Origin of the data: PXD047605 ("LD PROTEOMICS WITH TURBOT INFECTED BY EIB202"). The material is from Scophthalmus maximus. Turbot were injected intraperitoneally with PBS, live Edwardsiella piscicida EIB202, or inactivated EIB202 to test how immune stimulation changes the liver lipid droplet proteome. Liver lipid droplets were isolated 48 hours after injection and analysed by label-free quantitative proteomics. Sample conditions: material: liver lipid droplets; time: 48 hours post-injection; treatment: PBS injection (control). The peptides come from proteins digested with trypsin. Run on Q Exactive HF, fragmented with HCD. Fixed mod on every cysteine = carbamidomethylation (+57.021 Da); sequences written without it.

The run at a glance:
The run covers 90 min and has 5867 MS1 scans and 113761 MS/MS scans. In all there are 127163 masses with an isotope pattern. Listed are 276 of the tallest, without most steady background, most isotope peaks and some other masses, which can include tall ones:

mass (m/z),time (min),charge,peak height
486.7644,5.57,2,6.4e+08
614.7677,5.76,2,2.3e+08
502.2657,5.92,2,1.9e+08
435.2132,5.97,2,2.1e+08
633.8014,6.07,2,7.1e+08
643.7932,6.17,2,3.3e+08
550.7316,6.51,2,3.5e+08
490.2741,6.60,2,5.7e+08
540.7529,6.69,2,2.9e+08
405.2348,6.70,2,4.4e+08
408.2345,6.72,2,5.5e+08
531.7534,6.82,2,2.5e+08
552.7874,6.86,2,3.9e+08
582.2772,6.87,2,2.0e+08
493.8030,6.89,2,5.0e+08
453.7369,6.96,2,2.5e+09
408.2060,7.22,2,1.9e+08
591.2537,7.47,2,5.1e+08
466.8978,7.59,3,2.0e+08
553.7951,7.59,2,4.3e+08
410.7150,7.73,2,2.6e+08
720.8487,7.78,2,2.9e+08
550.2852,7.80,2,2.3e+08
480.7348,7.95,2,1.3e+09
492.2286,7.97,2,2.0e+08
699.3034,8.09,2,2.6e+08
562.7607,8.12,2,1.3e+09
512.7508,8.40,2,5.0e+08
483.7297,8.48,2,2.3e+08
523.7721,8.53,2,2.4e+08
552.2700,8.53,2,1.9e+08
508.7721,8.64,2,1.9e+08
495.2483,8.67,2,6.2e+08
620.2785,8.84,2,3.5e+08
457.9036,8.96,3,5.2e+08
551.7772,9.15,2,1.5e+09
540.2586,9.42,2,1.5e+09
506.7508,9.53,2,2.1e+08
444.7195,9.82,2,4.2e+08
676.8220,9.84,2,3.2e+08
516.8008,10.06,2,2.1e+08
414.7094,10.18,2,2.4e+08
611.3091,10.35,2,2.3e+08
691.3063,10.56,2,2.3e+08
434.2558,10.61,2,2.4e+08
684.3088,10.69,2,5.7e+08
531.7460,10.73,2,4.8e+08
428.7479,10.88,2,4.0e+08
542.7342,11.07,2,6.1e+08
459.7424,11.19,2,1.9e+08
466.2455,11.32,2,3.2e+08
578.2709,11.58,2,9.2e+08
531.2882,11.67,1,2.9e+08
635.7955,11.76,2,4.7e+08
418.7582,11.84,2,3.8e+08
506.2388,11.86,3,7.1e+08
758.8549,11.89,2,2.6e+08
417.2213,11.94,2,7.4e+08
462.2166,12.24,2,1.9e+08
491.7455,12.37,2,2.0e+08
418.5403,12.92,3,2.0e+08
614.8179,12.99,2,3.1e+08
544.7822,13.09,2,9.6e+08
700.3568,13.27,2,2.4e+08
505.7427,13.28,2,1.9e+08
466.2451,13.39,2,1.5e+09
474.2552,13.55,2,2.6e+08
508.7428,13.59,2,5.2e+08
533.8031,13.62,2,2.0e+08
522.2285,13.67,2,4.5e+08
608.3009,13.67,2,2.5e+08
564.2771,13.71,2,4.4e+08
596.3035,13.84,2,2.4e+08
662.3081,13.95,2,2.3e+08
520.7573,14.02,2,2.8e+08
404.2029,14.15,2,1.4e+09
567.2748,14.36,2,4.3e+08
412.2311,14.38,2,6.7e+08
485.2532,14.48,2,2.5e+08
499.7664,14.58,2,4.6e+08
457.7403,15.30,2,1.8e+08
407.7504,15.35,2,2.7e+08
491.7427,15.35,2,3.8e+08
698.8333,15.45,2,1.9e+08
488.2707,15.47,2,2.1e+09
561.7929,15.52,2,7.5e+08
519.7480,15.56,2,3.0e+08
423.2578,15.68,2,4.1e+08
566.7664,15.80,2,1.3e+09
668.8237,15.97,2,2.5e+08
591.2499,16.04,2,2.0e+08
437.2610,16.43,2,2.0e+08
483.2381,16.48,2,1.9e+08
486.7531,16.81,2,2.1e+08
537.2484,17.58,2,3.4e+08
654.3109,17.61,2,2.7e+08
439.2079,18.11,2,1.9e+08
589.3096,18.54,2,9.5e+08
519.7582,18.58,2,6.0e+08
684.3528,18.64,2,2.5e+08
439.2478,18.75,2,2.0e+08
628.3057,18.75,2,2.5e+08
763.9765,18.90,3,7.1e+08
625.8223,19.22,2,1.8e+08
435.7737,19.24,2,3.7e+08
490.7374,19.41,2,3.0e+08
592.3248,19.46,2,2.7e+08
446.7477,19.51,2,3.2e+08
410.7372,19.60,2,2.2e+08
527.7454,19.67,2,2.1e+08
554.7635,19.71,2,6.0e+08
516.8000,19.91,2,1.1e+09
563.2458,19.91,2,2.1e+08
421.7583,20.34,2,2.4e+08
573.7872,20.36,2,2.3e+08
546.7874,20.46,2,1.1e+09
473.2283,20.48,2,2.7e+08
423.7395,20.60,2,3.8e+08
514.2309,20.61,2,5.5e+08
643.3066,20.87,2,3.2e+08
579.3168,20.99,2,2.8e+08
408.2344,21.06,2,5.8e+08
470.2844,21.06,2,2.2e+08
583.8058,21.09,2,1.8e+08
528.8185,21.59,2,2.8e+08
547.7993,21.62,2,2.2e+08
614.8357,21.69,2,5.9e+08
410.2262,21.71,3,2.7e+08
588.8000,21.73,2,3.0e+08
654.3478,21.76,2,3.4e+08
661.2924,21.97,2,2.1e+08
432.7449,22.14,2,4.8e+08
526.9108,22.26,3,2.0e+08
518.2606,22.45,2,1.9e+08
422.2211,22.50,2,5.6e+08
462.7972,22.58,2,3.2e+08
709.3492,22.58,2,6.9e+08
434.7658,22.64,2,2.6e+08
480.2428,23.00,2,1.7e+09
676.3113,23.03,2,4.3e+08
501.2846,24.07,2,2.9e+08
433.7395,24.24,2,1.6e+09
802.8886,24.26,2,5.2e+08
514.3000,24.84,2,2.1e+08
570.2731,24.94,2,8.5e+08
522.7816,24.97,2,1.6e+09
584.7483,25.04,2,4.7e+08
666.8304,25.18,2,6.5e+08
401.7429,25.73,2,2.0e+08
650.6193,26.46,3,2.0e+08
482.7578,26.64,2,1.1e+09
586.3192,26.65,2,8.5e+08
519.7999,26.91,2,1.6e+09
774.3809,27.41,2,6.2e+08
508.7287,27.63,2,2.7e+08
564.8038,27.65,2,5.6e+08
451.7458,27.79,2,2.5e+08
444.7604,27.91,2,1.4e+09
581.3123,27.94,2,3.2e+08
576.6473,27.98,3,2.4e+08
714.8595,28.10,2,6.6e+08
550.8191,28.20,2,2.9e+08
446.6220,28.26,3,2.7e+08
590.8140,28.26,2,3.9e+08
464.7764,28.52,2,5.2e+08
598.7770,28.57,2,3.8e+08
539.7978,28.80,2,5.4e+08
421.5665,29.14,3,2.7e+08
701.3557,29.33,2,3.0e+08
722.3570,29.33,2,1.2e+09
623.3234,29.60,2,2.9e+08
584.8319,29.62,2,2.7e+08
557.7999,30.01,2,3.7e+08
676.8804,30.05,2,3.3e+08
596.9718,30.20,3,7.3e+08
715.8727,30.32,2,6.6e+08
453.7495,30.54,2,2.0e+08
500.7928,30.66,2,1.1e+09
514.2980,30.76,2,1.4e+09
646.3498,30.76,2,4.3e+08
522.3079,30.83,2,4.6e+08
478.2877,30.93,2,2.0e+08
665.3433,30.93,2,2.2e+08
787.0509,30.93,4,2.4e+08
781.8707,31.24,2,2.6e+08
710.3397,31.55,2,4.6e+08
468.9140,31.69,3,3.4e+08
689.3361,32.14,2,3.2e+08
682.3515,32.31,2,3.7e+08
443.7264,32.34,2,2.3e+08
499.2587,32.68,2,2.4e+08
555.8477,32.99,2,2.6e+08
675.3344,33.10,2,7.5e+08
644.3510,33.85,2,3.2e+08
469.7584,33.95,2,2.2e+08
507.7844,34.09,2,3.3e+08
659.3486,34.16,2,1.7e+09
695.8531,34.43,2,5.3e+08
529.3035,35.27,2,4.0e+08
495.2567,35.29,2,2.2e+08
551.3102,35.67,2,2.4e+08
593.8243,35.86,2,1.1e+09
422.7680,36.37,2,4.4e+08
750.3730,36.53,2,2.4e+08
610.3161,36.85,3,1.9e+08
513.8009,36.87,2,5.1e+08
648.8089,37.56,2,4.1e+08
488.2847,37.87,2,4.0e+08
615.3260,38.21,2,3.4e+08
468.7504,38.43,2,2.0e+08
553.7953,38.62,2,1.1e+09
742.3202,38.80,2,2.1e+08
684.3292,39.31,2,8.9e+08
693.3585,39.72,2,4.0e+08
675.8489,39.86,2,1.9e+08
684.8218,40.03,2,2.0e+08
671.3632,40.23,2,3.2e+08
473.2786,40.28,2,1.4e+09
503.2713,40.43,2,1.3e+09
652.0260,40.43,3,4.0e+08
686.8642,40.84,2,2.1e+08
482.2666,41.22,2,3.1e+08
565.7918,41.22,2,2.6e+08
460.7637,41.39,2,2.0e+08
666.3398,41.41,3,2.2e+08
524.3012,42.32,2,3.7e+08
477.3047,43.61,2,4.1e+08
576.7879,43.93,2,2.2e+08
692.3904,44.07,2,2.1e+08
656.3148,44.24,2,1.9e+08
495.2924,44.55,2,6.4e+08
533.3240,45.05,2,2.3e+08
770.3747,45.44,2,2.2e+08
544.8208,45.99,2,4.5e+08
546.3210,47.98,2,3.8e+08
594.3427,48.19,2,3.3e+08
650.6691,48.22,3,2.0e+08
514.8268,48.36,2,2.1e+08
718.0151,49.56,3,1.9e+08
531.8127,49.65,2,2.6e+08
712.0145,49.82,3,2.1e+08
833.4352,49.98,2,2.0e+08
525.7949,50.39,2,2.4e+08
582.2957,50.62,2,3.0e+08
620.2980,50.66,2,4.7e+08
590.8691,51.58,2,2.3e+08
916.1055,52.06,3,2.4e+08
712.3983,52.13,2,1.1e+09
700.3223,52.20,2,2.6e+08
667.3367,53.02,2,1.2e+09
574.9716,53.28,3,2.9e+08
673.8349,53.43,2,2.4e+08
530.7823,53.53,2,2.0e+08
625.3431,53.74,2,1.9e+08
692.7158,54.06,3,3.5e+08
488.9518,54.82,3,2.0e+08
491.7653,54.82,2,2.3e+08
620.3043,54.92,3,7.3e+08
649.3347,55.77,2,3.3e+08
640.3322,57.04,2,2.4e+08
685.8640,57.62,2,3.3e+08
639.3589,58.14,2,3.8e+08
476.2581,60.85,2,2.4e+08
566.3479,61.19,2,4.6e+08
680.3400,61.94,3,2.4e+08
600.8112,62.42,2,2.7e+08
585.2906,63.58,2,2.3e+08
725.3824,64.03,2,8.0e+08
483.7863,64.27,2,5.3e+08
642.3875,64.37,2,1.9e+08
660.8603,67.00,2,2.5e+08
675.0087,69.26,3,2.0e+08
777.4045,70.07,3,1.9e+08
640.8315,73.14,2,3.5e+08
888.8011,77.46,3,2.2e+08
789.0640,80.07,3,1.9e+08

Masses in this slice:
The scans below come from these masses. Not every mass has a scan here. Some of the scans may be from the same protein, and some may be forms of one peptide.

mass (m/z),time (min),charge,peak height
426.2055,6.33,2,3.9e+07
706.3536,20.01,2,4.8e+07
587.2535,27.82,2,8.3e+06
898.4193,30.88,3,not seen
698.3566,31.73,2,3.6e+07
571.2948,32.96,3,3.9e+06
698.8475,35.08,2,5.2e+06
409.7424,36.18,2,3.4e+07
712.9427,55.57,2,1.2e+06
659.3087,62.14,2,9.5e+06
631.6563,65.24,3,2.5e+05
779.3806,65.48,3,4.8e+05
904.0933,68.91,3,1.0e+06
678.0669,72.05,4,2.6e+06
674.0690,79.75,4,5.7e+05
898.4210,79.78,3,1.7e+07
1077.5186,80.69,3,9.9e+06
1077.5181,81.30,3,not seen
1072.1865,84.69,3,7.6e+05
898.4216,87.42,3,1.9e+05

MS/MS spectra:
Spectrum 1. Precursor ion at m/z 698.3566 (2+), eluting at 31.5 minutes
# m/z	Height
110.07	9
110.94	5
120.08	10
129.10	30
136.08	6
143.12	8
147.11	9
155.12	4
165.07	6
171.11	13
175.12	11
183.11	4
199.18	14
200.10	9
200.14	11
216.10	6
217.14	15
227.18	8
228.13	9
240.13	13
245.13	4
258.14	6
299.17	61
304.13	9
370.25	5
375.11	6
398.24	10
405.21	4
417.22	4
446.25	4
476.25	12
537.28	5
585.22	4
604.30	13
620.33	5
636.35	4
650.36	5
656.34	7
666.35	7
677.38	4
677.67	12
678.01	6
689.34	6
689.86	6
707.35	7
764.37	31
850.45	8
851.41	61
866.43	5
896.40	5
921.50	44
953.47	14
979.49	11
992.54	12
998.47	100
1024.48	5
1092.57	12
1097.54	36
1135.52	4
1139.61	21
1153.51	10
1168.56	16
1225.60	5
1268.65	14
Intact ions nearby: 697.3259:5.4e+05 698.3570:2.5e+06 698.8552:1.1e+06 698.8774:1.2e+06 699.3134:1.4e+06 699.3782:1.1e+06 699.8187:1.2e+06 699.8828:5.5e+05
Peak labels:
175.12: y1 +R
707.35: y6
764.37: y7 +G
851.41: y8 +S
998.47: y9 +F
1097.54: y10 +V
1225.60: y11 +Q
171.11: b2 +VA
299.17: b3 +Q
398.24: b4 +V
604.30: y11-H2O++
143.12: a2
370.25: a4
689.34: precursor-H2O++
200.10: int AQ
200.14: int QV-CO
228.13: int QV
120.08: Imm-F
Sequence: VAQVFSGSNMSIR (confidence 99%)

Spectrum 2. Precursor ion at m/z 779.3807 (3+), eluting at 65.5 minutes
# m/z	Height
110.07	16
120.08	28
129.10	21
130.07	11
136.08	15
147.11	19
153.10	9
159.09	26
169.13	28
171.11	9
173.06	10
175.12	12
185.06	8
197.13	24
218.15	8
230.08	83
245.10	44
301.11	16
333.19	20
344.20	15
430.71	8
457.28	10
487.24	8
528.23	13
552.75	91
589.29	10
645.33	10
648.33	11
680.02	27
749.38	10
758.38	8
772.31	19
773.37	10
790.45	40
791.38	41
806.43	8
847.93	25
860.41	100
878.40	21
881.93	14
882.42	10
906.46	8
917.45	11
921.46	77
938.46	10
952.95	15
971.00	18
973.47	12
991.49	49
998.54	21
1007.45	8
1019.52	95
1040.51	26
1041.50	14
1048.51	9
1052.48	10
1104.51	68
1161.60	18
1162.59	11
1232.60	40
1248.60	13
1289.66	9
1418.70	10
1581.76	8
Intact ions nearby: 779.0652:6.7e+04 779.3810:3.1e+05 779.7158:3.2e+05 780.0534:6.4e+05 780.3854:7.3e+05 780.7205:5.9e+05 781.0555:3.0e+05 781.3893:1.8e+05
Peak labels:
147.11: y1 +K
333.19: y2 +W
648.33: y5 +SLD
860.41: y7 +PD
430.71: y7++
1007.45: y8 +M(ox)
1104.51: y9 +P
552.75: y9++
773.37: y14++
878.40: b7
991.49: b8 +L
1161.60: b10 +IG
129.10: y1-H2O
1040.51: y9-CH4SO
973.47: b8-H2O
487.24: b8-H2O++
120.08: Imm-F
159.09: Imm-W
Sequence: KFEAEWSLIGAPM(ox)PDSLDWK (confidence 99%)
Probable second peptide in the scan: DGGAPVFLYEYQHAPSFLQAK [z=3] - b2 173.06, y2 218.15, b3 230.08, b4 301.11, y7 790.45, y9 998.54, y11 1289.66

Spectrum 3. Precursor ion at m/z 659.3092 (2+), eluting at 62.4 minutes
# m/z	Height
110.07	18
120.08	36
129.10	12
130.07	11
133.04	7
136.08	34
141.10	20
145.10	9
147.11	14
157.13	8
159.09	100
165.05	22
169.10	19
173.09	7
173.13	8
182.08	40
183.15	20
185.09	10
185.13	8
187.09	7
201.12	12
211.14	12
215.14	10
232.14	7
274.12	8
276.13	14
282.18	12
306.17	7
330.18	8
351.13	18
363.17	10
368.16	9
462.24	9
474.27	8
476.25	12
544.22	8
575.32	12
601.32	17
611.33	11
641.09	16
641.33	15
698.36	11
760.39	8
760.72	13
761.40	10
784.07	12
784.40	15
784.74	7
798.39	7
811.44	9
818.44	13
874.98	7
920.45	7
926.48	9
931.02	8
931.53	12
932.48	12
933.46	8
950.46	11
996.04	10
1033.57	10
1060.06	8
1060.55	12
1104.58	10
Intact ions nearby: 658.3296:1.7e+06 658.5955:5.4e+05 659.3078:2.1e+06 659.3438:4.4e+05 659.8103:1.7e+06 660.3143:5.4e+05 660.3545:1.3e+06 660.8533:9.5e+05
Peak labels:
182.08: y1 +Y
368.16: y2 +W
201.12: b2 +LS
476.25: b4 +FQ
575.32: b5 +V
950.46: b9
330.18: b3-H2O
173.13: a2
363.17: int SFQ
462.24: int SFQV
120.08: Imm-F
136.08: Imm-Y
159.09: Imm-W
Sequence: LSFQVSSNSWY (confidence 85%)

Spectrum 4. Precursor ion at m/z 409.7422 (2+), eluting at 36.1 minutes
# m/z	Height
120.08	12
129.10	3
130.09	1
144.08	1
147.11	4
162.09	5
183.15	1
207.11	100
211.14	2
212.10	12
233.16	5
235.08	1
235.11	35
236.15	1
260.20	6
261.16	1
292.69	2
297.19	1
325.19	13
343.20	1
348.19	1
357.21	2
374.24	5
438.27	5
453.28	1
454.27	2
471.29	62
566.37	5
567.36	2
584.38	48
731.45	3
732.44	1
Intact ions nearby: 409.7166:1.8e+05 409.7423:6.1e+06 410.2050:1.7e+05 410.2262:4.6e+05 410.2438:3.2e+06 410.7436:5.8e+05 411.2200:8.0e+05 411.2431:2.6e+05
Peak labels:
147.11: y1 +K
260.20: y2 +I
374.24: y3 +N
471.29: y4 +P
236.15: y4++
584.38: y5 +L
292.69: y5++
731.45: y6 +F
235.11: b2 +SF
348.19: b3 +L
129.10: y1-H2O
130.09: y1-NH3
357.21: y3-NH3
453.28: y4-H2O
454.27: y4-NH3
207.11: a2
183.15: int LP-CO
211.14: int LP
212.10: int PN
233.16: int FL-CO
261.16: int FL
325.19: int LPN
438.27: int LPNI
120.08: Imm-F
Sequence: SFLPNIK (confidence 99%)

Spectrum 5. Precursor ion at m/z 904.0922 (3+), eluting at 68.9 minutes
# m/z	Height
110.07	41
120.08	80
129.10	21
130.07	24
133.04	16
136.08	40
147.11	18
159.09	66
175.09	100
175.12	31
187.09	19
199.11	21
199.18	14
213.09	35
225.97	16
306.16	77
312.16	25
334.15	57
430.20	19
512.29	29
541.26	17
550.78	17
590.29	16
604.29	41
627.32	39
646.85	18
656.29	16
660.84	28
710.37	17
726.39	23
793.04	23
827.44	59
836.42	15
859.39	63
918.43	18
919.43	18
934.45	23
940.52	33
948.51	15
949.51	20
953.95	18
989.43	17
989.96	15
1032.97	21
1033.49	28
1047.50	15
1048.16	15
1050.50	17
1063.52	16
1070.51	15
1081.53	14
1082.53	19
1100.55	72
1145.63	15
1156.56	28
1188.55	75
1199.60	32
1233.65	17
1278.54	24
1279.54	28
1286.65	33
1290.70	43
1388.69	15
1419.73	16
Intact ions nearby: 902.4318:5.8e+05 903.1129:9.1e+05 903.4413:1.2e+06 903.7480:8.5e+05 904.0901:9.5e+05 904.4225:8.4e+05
Peak labels:
175.12: y1 +R
512.29: y4 +TVH
627.32: y5 +D
726.39: y6 +V
827.44: y7 +T
940.52: y8 +L
1100.55: y9 +C
550.78: y9++
1199.60: y10 +V
1286.65: y11 +S
918.43: y15++
953.95: y16++ +A
1032.97: y18++ +SA
1082.53: y19++ +V
1188.55: y21++ +PD
334.15: b2 +FW
989.43: b9
306.16: a2
213.09: int PD
312.16: int PDV
541.26: int PDVSAA
110.07: Imm-H
120.08: Imm-F
133.04: Imm-C(cam)
159.09: Imm-W
Sequence: FWPDVSAADM(ox)WTSVCLTVDTVHR via the M+1 peak (confidence 95%)

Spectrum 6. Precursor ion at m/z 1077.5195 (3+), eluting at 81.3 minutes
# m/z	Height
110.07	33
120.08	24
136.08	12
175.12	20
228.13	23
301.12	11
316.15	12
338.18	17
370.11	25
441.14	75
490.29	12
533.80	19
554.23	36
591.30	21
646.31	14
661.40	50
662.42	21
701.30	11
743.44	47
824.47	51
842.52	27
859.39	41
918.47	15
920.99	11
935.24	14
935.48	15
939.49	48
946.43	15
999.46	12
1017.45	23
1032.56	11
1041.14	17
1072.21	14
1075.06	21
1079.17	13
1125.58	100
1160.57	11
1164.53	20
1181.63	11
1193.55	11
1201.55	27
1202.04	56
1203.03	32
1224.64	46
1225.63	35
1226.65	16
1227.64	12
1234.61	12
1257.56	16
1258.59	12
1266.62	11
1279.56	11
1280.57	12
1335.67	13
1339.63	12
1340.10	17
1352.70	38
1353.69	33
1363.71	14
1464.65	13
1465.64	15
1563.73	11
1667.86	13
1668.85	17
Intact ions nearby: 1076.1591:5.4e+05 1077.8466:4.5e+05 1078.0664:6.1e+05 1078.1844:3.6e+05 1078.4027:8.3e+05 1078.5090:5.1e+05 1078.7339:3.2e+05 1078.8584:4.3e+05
Peak labels:
175.12: y1 +R
338.18: y2 +Y
661.40: y5 +PLL
824.47: y6 +Y
939.49: y7 +D
1125.58: y8 +W
1224.64: y9 +V
1352.70: y10 +Q
1667.86: y13 +TDV
859.39: b8
946.43: b9 +S
1017.45: b10 +A
1164.53: b11 +F
1279.56: b12 +D
1464.65: b14 +GQ
1335.67: y10-NH3
1234.61: y21-NH3++
999.46: b10-H2O
301.12: int DGQ
316.15: int DIS
120.08: Imm-F
136.08: Imm-Y
1668.85: y13 iso1
Sequence: TGEPVM(ox)DISAFDGQVTDVQVWDYPLLYR (confidence 99%)

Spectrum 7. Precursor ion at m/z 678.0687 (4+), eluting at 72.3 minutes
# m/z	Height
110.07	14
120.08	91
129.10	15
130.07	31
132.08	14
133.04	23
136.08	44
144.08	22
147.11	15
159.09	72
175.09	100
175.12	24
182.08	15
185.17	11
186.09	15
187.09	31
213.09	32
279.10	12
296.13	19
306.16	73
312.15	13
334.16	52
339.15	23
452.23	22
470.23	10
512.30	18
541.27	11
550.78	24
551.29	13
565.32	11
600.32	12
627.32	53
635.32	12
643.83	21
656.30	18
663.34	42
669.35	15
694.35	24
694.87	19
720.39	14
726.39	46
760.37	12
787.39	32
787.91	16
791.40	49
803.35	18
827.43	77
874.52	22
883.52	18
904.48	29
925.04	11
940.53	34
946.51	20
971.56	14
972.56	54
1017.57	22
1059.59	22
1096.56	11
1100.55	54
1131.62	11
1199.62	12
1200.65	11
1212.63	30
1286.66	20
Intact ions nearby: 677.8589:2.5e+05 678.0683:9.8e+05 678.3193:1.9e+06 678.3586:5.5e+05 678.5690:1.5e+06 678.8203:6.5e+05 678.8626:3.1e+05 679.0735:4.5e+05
Peak labels:
175.12: y1 +R
512.30: y4 +TVH
627.32: y5 +D
726.39: y6 +V
827.43: y7 +T
940.53: y8 +L
1100.55: y9 +C
550.78: y9++
1199.62: y10 +V
600.32: y10++
1286.66: y11 +S
643.83: y11++
694.35: y12++ +T
787.39: y13++ +W
334.16: b2 +FW
635.32: y11-NH3++
306.16: a2
213.09: int PD
470.23: int PDVSA
110.07: Imm-H
120.08: Imm-F
133.04: Imm-C(cam)
159.09: Imm-W
Sequence: FWPDVSAADM(ox)WTSVCLTVDTVHR (confidence 99%)

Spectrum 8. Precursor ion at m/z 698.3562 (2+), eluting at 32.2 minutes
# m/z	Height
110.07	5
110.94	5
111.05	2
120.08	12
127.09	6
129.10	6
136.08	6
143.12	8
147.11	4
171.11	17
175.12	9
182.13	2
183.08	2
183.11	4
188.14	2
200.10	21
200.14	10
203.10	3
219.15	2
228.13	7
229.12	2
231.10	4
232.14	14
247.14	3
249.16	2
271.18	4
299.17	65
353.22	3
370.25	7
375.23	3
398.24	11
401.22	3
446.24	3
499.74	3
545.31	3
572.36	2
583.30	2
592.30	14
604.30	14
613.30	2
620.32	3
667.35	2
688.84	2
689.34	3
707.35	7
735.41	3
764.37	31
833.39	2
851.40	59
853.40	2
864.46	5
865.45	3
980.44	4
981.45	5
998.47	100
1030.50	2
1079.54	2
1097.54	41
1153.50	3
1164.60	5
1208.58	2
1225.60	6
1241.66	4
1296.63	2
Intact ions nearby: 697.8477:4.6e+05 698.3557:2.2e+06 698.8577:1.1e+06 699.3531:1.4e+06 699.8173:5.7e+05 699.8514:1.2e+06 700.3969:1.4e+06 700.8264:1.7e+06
The same precursor as scan 1. Shared peaks include that scan's b4, y1, y6, y7, y8, y9, y10 and y11.
Peak labels:
175.12: y1 +R
375.23: y3 +SI
620.32: y5 +NM
707.35: y6 +S
764.37: y7 +G
851.40: y8 +S
998.47: y9 +F
499.74: y9++
1097.54: y10 +V
1225.60: y11 +Q
613.30: y11++
1296.63: y12 +A
171.11: b2 +VA
299.17: b3 +Q
398.24: b4 +V
545.31: b5 +F
833.39: y8-H2O
981.45: y9-NH3
1079.54: y10-H2O
1208.58: y11-NH3
604.30: y11-H2O++
143.12: a2
271.18: a3
370.25: a4
200.10: int AQ
200.14: int QV-CO
219.15: int VF-CO
228.13: int QV
247.14: int VF
446.24: int AQVF
120.08: Imm-F
Sequence: VAQVFSGSNMSIR (confidence 99%)

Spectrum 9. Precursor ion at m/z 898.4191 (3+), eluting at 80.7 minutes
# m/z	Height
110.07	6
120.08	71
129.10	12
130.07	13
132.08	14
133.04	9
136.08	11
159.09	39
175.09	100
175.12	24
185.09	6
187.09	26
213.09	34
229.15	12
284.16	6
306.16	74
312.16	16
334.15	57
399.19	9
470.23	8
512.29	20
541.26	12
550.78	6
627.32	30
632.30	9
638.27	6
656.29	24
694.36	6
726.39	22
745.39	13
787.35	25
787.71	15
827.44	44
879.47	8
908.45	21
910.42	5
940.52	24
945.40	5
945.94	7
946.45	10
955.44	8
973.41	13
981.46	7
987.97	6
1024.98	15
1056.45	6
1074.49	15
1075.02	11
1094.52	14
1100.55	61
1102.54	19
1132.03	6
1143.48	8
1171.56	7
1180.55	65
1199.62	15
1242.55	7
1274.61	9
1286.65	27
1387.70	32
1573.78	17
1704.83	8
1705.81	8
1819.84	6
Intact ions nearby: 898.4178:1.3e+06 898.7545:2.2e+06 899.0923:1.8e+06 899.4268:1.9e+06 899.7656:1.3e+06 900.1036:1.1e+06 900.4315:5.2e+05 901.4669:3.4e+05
Compared with scan 7, this peptide measures about 16.01 Da lighter. Shared peaks include that scan's y6, y7, y8, y9, y9++, y10, y11 and y12++.
Peak labels:
175.12: y1 +R
512.29: y4 +TVH
627.32: y5 +D
726.39: y6 +V
827.44: y7 +T
940.52: y8 +L
1100.55: y9 +C
550.78: y9++
1199.62: y10 +V
1286.65: y11 +S
1387.70: y12 +T
694.36: y12++
1573.78: y13 +W
1704.83: y14 +M
1819.84: y15 +D
910.42: y15++
945.94: y16++ +A
981.46: y17++ +A
1024.98: y18++ +S
1132.03: y20++ +DV
1180.55: y21++ +P
334.15: b2 +FW
1171.56: y21-H2O++
306.16: a2
185.09: int PD-CO
213.09: int PD
312.16: int PDV
399.19: int PDVS
470.23: int PDVSA
541.26: int PDVSAA
110.07: Imm-H
120.08: Imm-F
133.04: Imm-C(cam)
159.09: Imm-W
946.45: y16++ iso1
Sequence: FWPDVSAADMWTSVCLTVDTVHR (confidence 99%)

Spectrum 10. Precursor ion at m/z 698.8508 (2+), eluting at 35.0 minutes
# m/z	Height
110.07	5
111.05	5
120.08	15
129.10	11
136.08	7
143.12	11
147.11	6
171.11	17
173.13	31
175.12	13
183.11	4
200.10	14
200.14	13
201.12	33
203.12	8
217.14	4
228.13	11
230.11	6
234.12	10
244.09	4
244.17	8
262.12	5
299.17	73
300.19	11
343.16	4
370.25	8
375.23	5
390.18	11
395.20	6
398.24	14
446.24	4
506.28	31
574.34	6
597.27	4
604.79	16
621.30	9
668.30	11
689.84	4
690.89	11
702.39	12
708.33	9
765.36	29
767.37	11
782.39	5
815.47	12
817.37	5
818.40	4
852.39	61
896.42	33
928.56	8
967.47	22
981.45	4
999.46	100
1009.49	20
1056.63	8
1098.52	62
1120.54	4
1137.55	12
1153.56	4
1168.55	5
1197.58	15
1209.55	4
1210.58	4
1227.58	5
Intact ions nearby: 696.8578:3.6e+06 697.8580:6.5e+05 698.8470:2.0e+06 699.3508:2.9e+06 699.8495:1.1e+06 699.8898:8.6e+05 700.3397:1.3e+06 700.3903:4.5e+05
Compared with scan 1, this peptide measures about 0.99 Da heavier. Shared peaks include scan 1's b2, b3, b4 and y1. Shifted by that mass: scan 1's y6 to 708.33, y7 to 765.36, y8 to 852.39, y9 to 999.46, y10 to 1098.52.
Peak labels:
175.12: y1 +R
375.23: y3 +SI
506.28: y4 +M
621.30: y5 +N(deam)
708.33: y6 +S
765.36: y7 +G
852.39: y8 +S
999.46: y9 +F
1098.52: y10 +V
171.11: b2 +VA
299.17: b3 +Q
398.24: b4 +V
981.45: y9-H2O
1209.55: y11-NH3
604.79: y11-H2O++
143.12: a2
370.25: a4
689.84: precursor-H2O++
173.13: int SI-CO
183.11: int SI-H2O
200.10: int AQ
200.14: int QV-CO
201.12: int SI
228.13: int QV
446.24: int AQVF
120.08: Imm-F
Sequence: VAQVFSGSN(deam)MSIR (confidence 99%)

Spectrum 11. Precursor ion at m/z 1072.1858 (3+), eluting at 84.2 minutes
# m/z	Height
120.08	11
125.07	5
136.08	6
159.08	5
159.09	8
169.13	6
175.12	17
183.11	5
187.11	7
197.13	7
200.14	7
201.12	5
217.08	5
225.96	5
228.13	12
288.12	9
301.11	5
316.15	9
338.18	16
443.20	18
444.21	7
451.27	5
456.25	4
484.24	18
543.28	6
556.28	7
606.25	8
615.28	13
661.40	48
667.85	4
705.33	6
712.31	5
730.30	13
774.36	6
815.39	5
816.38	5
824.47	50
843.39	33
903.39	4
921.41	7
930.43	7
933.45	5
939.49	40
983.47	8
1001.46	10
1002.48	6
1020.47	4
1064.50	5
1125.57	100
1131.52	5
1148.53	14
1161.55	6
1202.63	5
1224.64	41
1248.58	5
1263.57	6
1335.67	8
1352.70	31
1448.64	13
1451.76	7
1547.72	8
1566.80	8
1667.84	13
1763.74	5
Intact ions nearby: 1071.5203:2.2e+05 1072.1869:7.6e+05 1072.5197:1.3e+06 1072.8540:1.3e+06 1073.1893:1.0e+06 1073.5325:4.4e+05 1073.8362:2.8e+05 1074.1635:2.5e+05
Against scan 6, the neutral mass is about 16.00 Da lighter. Shared peaks include that scan's y2, y5, y6, y7, y8, y9, y10 and y13. Shifted by that mass: that scan's b8 to 843.39, b9 to 930.43, b10 to 1001.46, b11 to 1148.53, b12 to 1263.57.
Peak labels:
175.12: y1 +R
338.18: y2 +Y
451.27: y3 +L
661.40: y5 +PL
824.47: y6 +Y
939.49: y7 +D
1125.57: y8 +W
1224.64: y9 +V
1352.70: y10 +Q
1451.76: y11 +V
1566.80: y12 +D
1667.84: y13 +T
159.08: b2 +TG
288.12: b3 +E
484.24: b5 +PV
615.28: b6 +M
730.30: b7 +D
843.39: b8 +I
930.43: b9 +S
1001.46: b10 +A
1148.53: b11 +F
1263.57: b12 +D
1448.64: b14 +GQ
1547.72: b15 +V
1335.67: y10-NH3
667.85: y10-H2O++
456.25: a5
815.39: a8
169.13: int PV-CO
183.11: int IS-H2O
197.13: int PV
200.14: int QV-CO
201.12: int IS
217.08: int TD
228.13: int QV
301.11: int DGQ
316.15: int DIS
443.20: int PVMD
444.21: int QVTD
556.28: int PVMDI
120.08: Imm-F
136.08: Imm-Y
159.09: Imm-W
Sequence: TGEPVMDISAFDGQVTDVQVWDYPLLYR (confidence 99%)

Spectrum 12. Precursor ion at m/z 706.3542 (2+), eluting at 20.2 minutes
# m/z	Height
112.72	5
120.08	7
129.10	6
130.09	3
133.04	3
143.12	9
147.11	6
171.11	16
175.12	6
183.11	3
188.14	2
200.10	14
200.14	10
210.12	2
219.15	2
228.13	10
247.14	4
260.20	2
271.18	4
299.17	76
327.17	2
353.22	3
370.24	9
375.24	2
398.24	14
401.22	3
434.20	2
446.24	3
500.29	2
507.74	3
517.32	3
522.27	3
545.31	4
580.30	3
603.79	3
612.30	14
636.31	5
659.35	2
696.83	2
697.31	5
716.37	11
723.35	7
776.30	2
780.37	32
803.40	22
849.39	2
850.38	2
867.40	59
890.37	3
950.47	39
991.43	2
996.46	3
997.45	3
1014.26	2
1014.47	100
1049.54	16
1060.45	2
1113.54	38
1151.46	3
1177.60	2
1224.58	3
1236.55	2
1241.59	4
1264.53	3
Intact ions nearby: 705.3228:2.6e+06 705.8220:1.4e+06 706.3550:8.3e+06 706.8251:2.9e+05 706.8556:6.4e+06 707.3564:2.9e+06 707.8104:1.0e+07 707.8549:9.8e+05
Against scan 1, this peptide measures about 16.00 Da heavier. Recurring here: that scan's b2, b3, b4 and y1. Shifted by that mass: that scan's y6 to 723.35, y7 to 780.37, y8 to 867.40, y9 to 1014.47, y10 to 1113.54.
Peak labels:
175.12: y1 +R
375.24: y3 +SI
522.27: y4 +M(ox)
636.31: y5 +N
723.35: y6 +S
780.37: y7 +G
867.40: y8 +S
434.20: y8++
1014.47: y9 +F
507.74: y9++
1113.54: y10 +V
1241.59: y11 +Q
171.11: b2 +VA
299.17: b3 +Q
398.24: b4 +V
545.31: b5 +F
659.35: y6-CH4SO
716.37: y7-CH4SO
803.40: y8-CH4SO
849.39: y8-H2O
950.47: y9-CH4SO
996.46: y9-H2O
1049.54: y10-CH4SO
1177.60: y11-CH4SO
612.30: y11-H2O++
143.12: a2
271.18: a3
370.24: a4
517.32: a5
200.10: int AQ
200.14: int QV-CO
219.15: int VF-CO
228.13: int QV
247.14: int VF
446.24: int AQVF
120.08: Imm-F
Sequence: VAQVFSGSNM(ox)SIR (confidence 99%)

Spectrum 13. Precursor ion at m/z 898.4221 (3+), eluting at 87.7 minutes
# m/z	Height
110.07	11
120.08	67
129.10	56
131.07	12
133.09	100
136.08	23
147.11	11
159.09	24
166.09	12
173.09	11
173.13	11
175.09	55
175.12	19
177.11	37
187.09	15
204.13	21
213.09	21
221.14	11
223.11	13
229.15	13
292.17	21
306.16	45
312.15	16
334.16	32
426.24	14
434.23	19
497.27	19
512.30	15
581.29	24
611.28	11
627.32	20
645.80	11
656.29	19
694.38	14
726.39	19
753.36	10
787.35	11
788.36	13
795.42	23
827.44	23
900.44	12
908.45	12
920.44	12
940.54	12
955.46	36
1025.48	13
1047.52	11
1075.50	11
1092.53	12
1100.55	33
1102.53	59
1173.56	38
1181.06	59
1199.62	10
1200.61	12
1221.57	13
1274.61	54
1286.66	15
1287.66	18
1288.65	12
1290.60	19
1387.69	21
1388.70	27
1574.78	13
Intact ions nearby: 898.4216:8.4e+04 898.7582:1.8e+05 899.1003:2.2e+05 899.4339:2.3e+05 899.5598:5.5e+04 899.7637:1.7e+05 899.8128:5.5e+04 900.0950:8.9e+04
Same precursor as scan 9, but 7 min later. Shared peaks include that scan's y5, y6, y7, y8, y9, y10, y11 and y12.
Peak labels:
175.12: y1 +R
512.30: y4 +TVH
627.32: y5 +D
726.39: y6 +V
827.44: y7 +T
940.54: y8 +L
1100.55: y9 +C
1199.62: y10 +V
1286.66: y11 +S
1387.69: y12 +T
334.16: b2 +FW
306.16: a2
110.07: Imm-H
120.08: Imm-F
159.09: Imm-W
1287.66: y11 iso1
1388.70: y12 iso1
Sequence: FWPDVSAADMWTSVCLTVDTVHR (confidence 99%)

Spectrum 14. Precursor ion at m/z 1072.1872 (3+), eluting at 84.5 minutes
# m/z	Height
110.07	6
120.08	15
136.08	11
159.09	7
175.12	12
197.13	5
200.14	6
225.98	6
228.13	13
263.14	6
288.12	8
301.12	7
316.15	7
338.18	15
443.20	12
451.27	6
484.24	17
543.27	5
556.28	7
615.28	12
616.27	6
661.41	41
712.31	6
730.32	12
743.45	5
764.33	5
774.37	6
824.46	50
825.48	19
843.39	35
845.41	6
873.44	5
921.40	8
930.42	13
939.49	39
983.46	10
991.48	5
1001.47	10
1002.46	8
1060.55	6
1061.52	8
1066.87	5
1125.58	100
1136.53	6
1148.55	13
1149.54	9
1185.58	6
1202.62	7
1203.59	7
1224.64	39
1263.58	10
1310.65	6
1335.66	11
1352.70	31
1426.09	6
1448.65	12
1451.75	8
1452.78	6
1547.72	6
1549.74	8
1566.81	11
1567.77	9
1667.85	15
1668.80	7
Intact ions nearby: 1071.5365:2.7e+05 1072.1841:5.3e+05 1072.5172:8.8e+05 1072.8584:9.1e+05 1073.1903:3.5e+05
The same precursor as scan 11 and at about the same time. Shared peaks include that scan's y6, y7, y8, y9, y10, y11, y12 and y13.
Peak labels:
175.12: y1 +R
338.18: y2 +Y
451.27: y3 +L
661.41: y5 +PL
824.46: y6 +Y
939.49: y7 +D
1125.58: y8 +W
1224.64: y9 +V
1352.70: y10 +Q
1451.75: y11 +V
1566.81: y12 +D
1667.85: y13 +T
288.12: b3 +TGE
484.24: b5 +PV
615.28: b6 +M
730.32: b7 +D
843.39: b8 +I
930.42: b9 +S
1001.47: b10 +A
1263.58: b12 +FD
1448.65: b14 +GQ
1547.72: b15 +V
1335.66: y10-NH3
983.46: b10-H2O
197.13: int PV
200.14: int QV-CO
228.13: int QV
301.12: int DGQ
316.15: int DIS
443.20: int PVMD
556.28: int PVMDI
120.08: Imm-F
136.08: Imm-Y
159.09: Imm-W
Sequence: TGEPVMDISAFDGQVTDVQVWDYPLLYR (confidence 99%)

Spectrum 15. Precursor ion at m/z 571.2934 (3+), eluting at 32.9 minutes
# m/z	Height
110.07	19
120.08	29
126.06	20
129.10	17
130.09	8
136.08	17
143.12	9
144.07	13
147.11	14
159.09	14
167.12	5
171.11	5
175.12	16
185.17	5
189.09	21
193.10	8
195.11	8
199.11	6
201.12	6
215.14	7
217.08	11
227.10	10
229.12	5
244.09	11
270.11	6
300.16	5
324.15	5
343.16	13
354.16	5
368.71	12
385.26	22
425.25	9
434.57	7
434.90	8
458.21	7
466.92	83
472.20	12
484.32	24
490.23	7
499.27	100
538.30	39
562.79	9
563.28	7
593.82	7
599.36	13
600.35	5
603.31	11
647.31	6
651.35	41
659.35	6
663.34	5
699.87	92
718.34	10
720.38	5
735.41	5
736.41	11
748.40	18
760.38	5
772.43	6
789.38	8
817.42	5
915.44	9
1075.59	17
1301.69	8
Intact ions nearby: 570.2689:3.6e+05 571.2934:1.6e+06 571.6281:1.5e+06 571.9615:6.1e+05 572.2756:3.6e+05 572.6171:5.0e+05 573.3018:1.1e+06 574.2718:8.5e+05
Peak labels:
175.12: y1 +R
385.26: y3 +PI
484.32: y4 +V
599.36: y5 +D
736.41: y6 +H
368.71: y6++
425.25: y7++ +L
1075.59: y9 +PE
538.30: y9++
1301.69: y11 +PE
651.35: y11++
699.87: y12++ +P
466.92: y12+++
748.40: y13++ +P
499.27: y13+++
217.08: b2 +DT
593.82: y10-H2O++
490.23: b5-H2O
760.38: b14-H2O++
189.09: a2
167.12: int PP-CO
171.11: int TP-CO
195.11: int PP
199.11: int TP
227.10: int PE
324.15: int PPE
647.31: int PPPEPE
663.34: int PPEPEL
110.07: Imm-H
Sequence: DTPPPEPELHDVPIR (confidence 99%)

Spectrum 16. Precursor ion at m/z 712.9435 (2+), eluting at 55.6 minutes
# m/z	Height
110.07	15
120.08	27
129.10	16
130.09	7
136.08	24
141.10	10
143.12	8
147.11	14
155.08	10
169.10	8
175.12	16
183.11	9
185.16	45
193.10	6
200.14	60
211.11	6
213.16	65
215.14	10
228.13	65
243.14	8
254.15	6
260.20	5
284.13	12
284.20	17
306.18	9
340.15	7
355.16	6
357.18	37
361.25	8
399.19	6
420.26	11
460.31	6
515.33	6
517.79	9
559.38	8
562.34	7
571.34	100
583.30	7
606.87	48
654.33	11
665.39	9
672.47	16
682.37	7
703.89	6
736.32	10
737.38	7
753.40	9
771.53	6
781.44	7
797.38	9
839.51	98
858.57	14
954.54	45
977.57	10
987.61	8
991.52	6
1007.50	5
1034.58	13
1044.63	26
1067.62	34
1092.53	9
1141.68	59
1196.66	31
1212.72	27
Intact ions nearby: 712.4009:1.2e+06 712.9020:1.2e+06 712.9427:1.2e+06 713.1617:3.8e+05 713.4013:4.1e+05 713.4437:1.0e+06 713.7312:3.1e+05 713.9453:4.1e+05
Peak labels:
147.11: y1 +K
260.20: y2 +I
361.25: y3 +T
460.31: y4 +V
559.38: y5 +V
672.47: y6 +I
771.53: y7 +V
858.57: y8 +S
987.61: y9 +E
1044.63: y10 +G
1141.68: y11 +P
571.34: y11++
1212.72: y12 +A
606.87: y12++
213.16: b2 +IV
284.20: b3 +A
129.10: y1-H2O
130.09: y1-NH3
562.34: y11-H2O++
420.26: b5-H2O
185.16: a2
141.10: int AP-CO
155.08: int PG
169.10: int AP
215.14: int TI
284.13: int PGE
355.16: int APGE
Sequence: IVAPGESVIVVTIK (confidence 99%)

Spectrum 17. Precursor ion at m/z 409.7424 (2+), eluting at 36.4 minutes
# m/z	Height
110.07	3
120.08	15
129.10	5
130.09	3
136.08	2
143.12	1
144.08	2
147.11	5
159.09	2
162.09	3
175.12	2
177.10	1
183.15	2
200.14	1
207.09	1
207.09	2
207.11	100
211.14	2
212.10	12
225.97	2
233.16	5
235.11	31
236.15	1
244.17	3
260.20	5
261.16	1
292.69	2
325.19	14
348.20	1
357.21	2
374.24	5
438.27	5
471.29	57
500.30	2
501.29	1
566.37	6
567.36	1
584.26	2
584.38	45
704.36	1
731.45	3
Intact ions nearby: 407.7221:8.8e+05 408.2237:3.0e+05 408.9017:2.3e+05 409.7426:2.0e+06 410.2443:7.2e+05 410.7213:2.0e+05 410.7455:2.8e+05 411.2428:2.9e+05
The same precursor as scan 4 and at about the same time. Shared peaks include scan 4's y1, y2, y3, y4, y4++, y5, y5++ and y6.
Peak labels:
147.11: y1 +K
260.20: y2 +I
374.24: y3 +N
471.29: y4 +P
236.15: y4++
584.38: y5 +L
292.69: y5++
731.45: y6 +F
235.11: b2 +SF
348.20: b3 +L
129.10: y1-H2O
130.09: y1-NH3
357.21: y3-NH3
207.11: a2
183.15: int LP-CO
211.14: int LP
212.10: int PN
233.16: int FL-CO
261.16: int FL
325.19: int LPN
438.27: int LPNI
120.08: Imm-F
Sequence: SFLPNIK (confidence 99%)

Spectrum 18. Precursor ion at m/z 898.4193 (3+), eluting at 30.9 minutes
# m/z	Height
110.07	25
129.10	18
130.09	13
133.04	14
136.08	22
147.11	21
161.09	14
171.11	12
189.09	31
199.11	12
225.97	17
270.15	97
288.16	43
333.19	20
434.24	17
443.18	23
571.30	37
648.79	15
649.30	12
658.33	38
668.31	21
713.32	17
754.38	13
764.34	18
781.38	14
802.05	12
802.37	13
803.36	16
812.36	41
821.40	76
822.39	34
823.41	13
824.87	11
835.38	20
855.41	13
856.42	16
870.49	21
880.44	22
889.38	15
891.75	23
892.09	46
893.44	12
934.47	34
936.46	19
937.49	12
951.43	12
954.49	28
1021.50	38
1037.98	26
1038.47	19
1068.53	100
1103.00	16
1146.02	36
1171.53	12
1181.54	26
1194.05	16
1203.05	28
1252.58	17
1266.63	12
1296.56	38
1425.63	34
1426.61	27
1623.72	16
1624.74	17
Peak labels:
147.11: y1 +K
333.19: y2 +W
434.24: y3 +T
571.30: y4 +H
658.33: y5 +S
821.40: y6 +Y
934.47: y7 +I
1021.50: y8 +S
1181.54: y9 +C
1296.56: y10 +D
648.79: y10++
1425.63: y11 +E
713.32: y11++
1623.72: y13 +PT
812.36: y13++
1037.98: y17++
1146.02: y19++ +SE
189.09: b2 +ST
288.16: b3 +V
754.38: b7
855.41: b8 +T
954.49: b9 +V
1068.53: b10 +N
1266.63: b12 +PT
129.10: y1-H2O
130.09: y1-NH3
803.36: y13-H2O++
1194.05: y20-NH3++
270.15: b3-H2O
936.46: b9-H2O
1171.53: b21-NH3++
161.09: a2
891.75: precursor-H2O+++
892.09: precursor-NH3+++
171.11: int PT-CO
199.11: int PT
443.18: int PTED
110.07: Imm-H
133.04: Imm-C(cam)
136.08: Imm-Y
856.42: b8 iso1
Sequence: STVISEHTVNPTEDCSIYSHTWK via the M+2 peak (confidence 99%)

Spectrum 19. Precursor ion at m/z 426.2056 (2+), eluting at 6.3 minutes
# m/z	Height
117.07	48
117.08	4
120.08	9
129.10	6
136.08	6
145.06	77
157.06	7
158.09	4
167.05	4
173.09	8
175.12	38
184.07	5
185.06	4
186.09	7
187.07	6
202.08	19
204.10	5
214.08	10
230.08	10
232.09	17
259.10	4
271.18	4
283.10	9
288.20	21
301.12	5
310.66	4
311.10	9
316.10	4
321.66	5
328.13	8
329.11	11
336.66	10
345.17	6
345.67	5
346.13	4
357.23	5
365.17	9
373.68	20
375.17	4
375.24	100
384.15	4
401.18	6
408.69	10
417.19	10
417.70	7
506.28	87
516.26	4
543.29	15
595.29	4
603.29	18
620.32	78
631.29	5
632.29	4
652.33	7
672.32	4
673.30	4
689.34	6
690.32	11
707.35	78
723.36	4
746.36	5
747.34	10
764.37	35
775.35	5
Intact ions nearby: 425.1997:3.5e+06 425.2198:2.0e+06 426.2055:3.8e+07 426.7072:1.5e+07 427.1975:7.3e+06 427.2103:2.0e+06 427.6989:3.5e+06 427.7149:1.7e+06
Compared with scan 8, the neutral mass is about 544.30 Da lighter. Shared peaks include that scan's y1, y3, y5, y6 and y7.
Peak labels:
175.12: y1 +R
288.20: y2 +I
375.24: y3 +S
506.28: y4 +M
620.32: y5 +N
310.66: y5++
707.35: y6 +S
764.37: y7 +G
145.06: b2 +SG
232.09: b3 +S
346.13: b4 +N
158.09: y1-NH3
271.18: y2-NH3
357.23: y3-H2O
603.29: y5-NH3
689.34: y6-H2O
690.32: y6-NH3
345.17: y6-H2O++
345.67: y6-NH3++
746.36: y7-H2O
747.34: y7-NH3
373.68: y7-H2O++
214.08: b3-H2O
328.13: b4-H2O
329.11: b4-NH3
117.07: a2
204.10: a3
184.07: int SN-H2O
202.08: int SN
259.10: int GSN
Sequence: SGSNMSIR (confidence 99%)

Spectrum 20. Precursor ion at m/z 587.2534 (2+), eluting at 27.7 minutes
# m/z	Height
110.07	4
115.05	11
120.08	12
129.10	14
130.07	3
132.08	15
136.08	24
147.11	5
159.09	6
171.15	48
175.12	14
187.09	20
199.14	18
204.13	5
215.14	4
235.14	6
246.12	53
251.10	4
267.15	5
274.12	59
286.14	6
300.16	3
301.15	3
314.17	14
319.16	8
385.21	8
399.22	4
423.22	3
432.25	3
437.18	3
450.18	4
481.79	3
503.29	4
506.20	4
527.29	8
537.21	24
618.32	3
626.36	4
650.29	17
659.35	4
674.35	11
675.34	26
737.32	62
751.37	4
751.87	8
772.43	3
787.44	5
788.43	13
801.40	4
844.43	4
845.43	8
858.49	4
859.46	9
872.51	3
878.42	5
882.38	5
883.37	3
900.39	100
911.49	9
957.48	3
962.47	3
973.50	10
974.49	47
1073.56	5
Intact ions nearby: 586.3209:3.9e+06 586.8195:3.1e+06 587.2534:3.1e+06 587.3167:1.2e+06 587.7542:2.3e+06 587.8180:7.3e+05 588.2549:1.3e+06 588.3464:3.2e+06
Peak labels:
175.12: y1 +R
450.18: y3 +CD
537.21: y4 +S
650.29: y5 +L
737.32: y6 +S
900.39: y7 +Y
274.12: b2 +SW
437.18: b3 +Y
882.38: y7-H2O
883.37: y7-NH3
506.20: b4-H2O
246.12: a2
251.10: int YS
136.08: Imm-Y
159.09: Imm-W
Sequence: SWYSLSCDR (confidence 99%)

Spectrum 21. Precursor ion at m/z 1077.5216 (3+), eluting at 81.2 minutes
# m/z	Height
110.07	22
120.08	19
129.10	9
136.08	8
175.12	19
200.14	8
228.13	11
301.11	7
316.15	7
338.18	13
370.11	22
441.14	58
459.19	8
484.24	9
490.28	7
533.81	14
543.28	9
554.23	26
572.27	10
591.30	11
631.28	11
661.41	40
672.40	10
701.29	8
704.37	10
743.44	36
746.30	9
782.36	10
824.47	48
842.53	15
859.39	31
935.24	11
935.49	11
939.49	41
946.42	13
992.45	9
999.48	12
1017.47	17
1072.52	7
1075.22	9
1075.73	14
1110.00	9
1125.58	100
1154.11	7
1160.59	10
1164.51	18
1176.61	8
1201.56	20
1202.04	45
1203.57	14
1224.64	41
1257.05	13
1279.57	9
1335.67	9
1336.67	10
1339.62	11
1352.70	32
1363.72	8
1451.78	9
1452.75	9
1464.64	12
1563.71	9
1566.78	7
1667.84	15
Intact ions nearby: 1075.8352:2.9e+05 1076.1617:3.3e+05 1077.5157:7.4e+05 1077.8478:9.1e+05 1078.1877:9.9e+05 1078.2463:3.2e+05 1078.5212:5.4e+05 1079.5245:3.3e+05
The same precursor as scan 6 and at about the same time. Shared peaks include that scan's y2, y5, y6, y7, y8, y9, y10 and y13.
Peak labels:
175.12: y1 +R
338.18: y2 +Y
661.41: y5 +PLL
824.47: y6 +Y
939.49: y7 +D
1125.58: y8 +W
1224.64: y9 +V
1352.70: y10 +Q
1451.78: y11 +V
1566.78: y12 +D
1667.84: y13 +T
484.24: b5
631.28: b6 +M(ox)
746.30: b7 +D
859.39: b8 +I
946.42: b9 +S
1017.47: b10 +A
1164.51: b11 +F
1279.57: b12 +D
1464.64: b14 +GQ
1563.71: b15 +V
1335.67: y10-NH3
200.14: int QV-CO
228.13: int QV
301.11: int DGQ
316.15: int DIS
459.19: int PVM(ox)D
572.27: int PVM(ox)DI
120.08: Imm-F
136.08: Imm-Y
1336.67: y10-NH3 iso1
Sequence: TGEPVM(ox)DISAFDGQVTDVQVWDYPLLYR (confidence 99%)

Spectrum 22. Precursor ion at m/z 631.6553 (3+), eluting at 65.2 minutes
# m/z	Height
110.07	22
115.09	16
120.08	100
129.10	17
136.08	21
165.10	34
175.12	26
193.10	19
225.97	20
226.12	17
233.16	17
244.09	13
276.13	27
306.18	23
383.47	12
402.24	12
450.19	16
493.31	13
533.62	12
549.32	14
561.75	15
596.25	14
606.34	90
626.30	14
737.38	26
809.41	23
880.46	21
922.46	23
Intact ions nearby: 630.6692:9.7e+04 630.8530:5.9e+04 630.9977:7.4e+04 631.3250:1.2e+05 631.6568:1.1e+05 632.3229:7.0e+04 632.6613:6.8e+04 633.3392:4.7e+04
Peak labels:
175.12: y1 +R
402.24: y3 +IN
549.32: y4 +F
606.34: y5 +G
737.38: y6 +M
922.46: y8 +NA
276.13: b2 +FQ
226.12: int QP
244.09: int DQ
120.08: Imm-F
Sequence: FQPQLDQLNAMGFINR via the M+1 peak (confidence 90%)

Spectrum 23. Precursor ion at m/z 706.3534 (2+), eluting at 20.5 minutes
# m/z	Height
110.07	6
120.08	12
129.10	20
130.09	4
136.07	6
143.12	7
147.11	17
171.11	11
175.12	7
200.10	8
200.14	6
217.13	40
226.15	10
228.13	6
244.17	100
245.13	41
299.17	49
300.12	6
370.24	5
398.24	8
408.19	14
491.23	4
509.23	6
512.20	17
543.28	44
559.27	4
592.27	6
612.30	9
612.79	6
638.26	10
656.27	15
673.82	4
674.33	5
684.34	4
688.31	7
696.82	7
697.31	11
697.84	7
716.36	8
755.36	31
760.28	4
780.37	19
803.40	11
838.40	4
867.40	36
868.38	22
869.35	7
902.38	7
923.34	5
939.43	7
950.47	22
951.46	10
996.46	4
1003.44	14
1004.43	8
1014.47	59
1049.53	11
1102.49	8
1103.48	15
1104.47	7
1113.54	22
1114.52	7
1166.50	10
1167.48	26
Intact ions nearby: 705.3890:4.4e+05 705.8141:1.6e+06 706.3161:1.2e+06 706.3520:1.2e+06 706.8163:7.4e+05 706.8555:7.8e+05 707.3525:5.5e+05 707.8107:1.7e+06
The same precursor as scan 12 and at about the same time. The peaks in common include that scan's b2, b3, b4, y1, y7, y8, y9 and y10.
Peak labels:
175.12: y1 +R
780.37: y7
867.40: y8 +S
1014.47: y9 +F
1113.54: y10 +V
171.11: b2 +VA
299.17: b3 +Q
398.24: b4 +V
803.40: y8-CH4SO
950.47: y9-CH4SO
996.46: y9-H2O
612.30: y11-H2O++
612.79: y11-NH3++
143.12: a2
370.24: a4
697.84: precursor-NH3++
120.08: Imm-F
Sequence: VAQVFSGSNM(ox)SIR (confidence 99%)

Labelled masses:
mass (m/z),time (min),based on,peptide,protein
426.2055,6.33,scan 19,SGSNMSIR,Uncharacterized protein (A0A8D2ZLD2)
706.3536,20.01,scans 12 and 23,VAQVFSGSNM(ox)SIR,Uncharacterized protein (A0A8D2ZLD2)
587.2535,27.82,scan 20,SWYSLSCDR,Uncharacterized protein (A0A8D2ZLD2)
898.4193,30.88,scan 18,STVISEHTVNPTEDCSIYSHTWK via the M+2 peak,nccrp1
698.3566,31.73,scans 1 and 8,VAQVFSGSNMSIR,Uncharacterized protein (A0A8D2ZLD2)
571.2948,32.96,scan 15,DTPPPEPELHDVPIR,nccrp1
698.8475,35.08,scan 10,VAQVFSGSN(deam)MSIR,Uncharacterized protein (A0A8D2ZLD2)
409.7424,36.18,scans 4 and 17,SFLPNIK,Uncharacterized protein (A0A8D2ZLD2)
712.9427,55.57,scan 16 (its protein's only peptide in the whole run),IVAPGESVIVVTIK,ubqln4 (rests on one peptide)
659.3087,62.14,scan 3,LSFQVSSNSWY,Uncharacterized protein (A0A8D2ZLD2)
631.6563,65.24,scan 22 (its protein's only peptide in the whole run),FQPQLDQLNAMGFINR via the M+1 peak,ubqln4 (rests on one peptide)
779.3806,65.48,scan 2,KFEAEWSLIGAPM(ox)PDSLDWK,nccrp1
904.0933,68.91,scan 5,FWPDVSAADM(ox)WTSVCLTVDTVHR via the M+1 peak,Uncharacterized protein (A0A8D2ZLD2)
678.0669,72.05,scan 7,FWPDVSAADM(ox)WTSVCLTVDTVHR,Uncharacterized protein (A0A8D2ZLD2)
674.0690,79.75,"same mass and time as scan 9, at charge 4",FWPDVSAADMWTSVCLTVDTVHR,Uncharacterized protein (A0A8D2ZLD2)
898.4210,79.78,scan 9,FWPDVSAADMWTSVCLTVDTVHR,Uncharacterized protein (A0A8D2ZLD2)
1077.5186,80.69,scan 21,TGEPVM(ox)DISAFDGQVTDVQVWDYPLLYR,Uncharacterized protein (A0A8D2ZLD2)
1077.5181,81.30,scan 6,TGEPVM(ox)DISAFDGQVTDVQVWDYPLLYR,Uncharacterized protein (A0A8D2ZLD2)
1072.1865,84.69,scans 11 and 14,TGEPVMDISAFDGQVTDVQVWDYPLLYR,Uncharacterized protein (A0A8D2ZLD2)
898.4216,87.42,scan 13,FWPDVSAADMWTSVCLTVDTVHR,Uncharacterized protein (A0A8D2ZLD2)

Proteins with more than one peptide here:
- Scans 1, 3, 4, 5, 6, 7, 8, 9, 10, 11, 12, 13, 14, 17, 19, 20, 21 and 23: 7 peptides of Uncharacterized protein (LOC118308771, A0A8D2ZLD2). These scans cover residues 304-320, 327-369 and 379-406 of its 468 residues.
- Scans 2, 15 and 18: 3 peptides of FBA domain-containing protein (nccrp1, A0A8D2ZN68). These scans cover residues 16-35, 59-73 and 169-191 of its 240 residues.
- Scans 16 and 22: 2 peptides of Putative ubiquilin-4 (ubqln4, A0A2U9AWN5). These scans cover residues 18-31 and 345-360 of its 383 residues.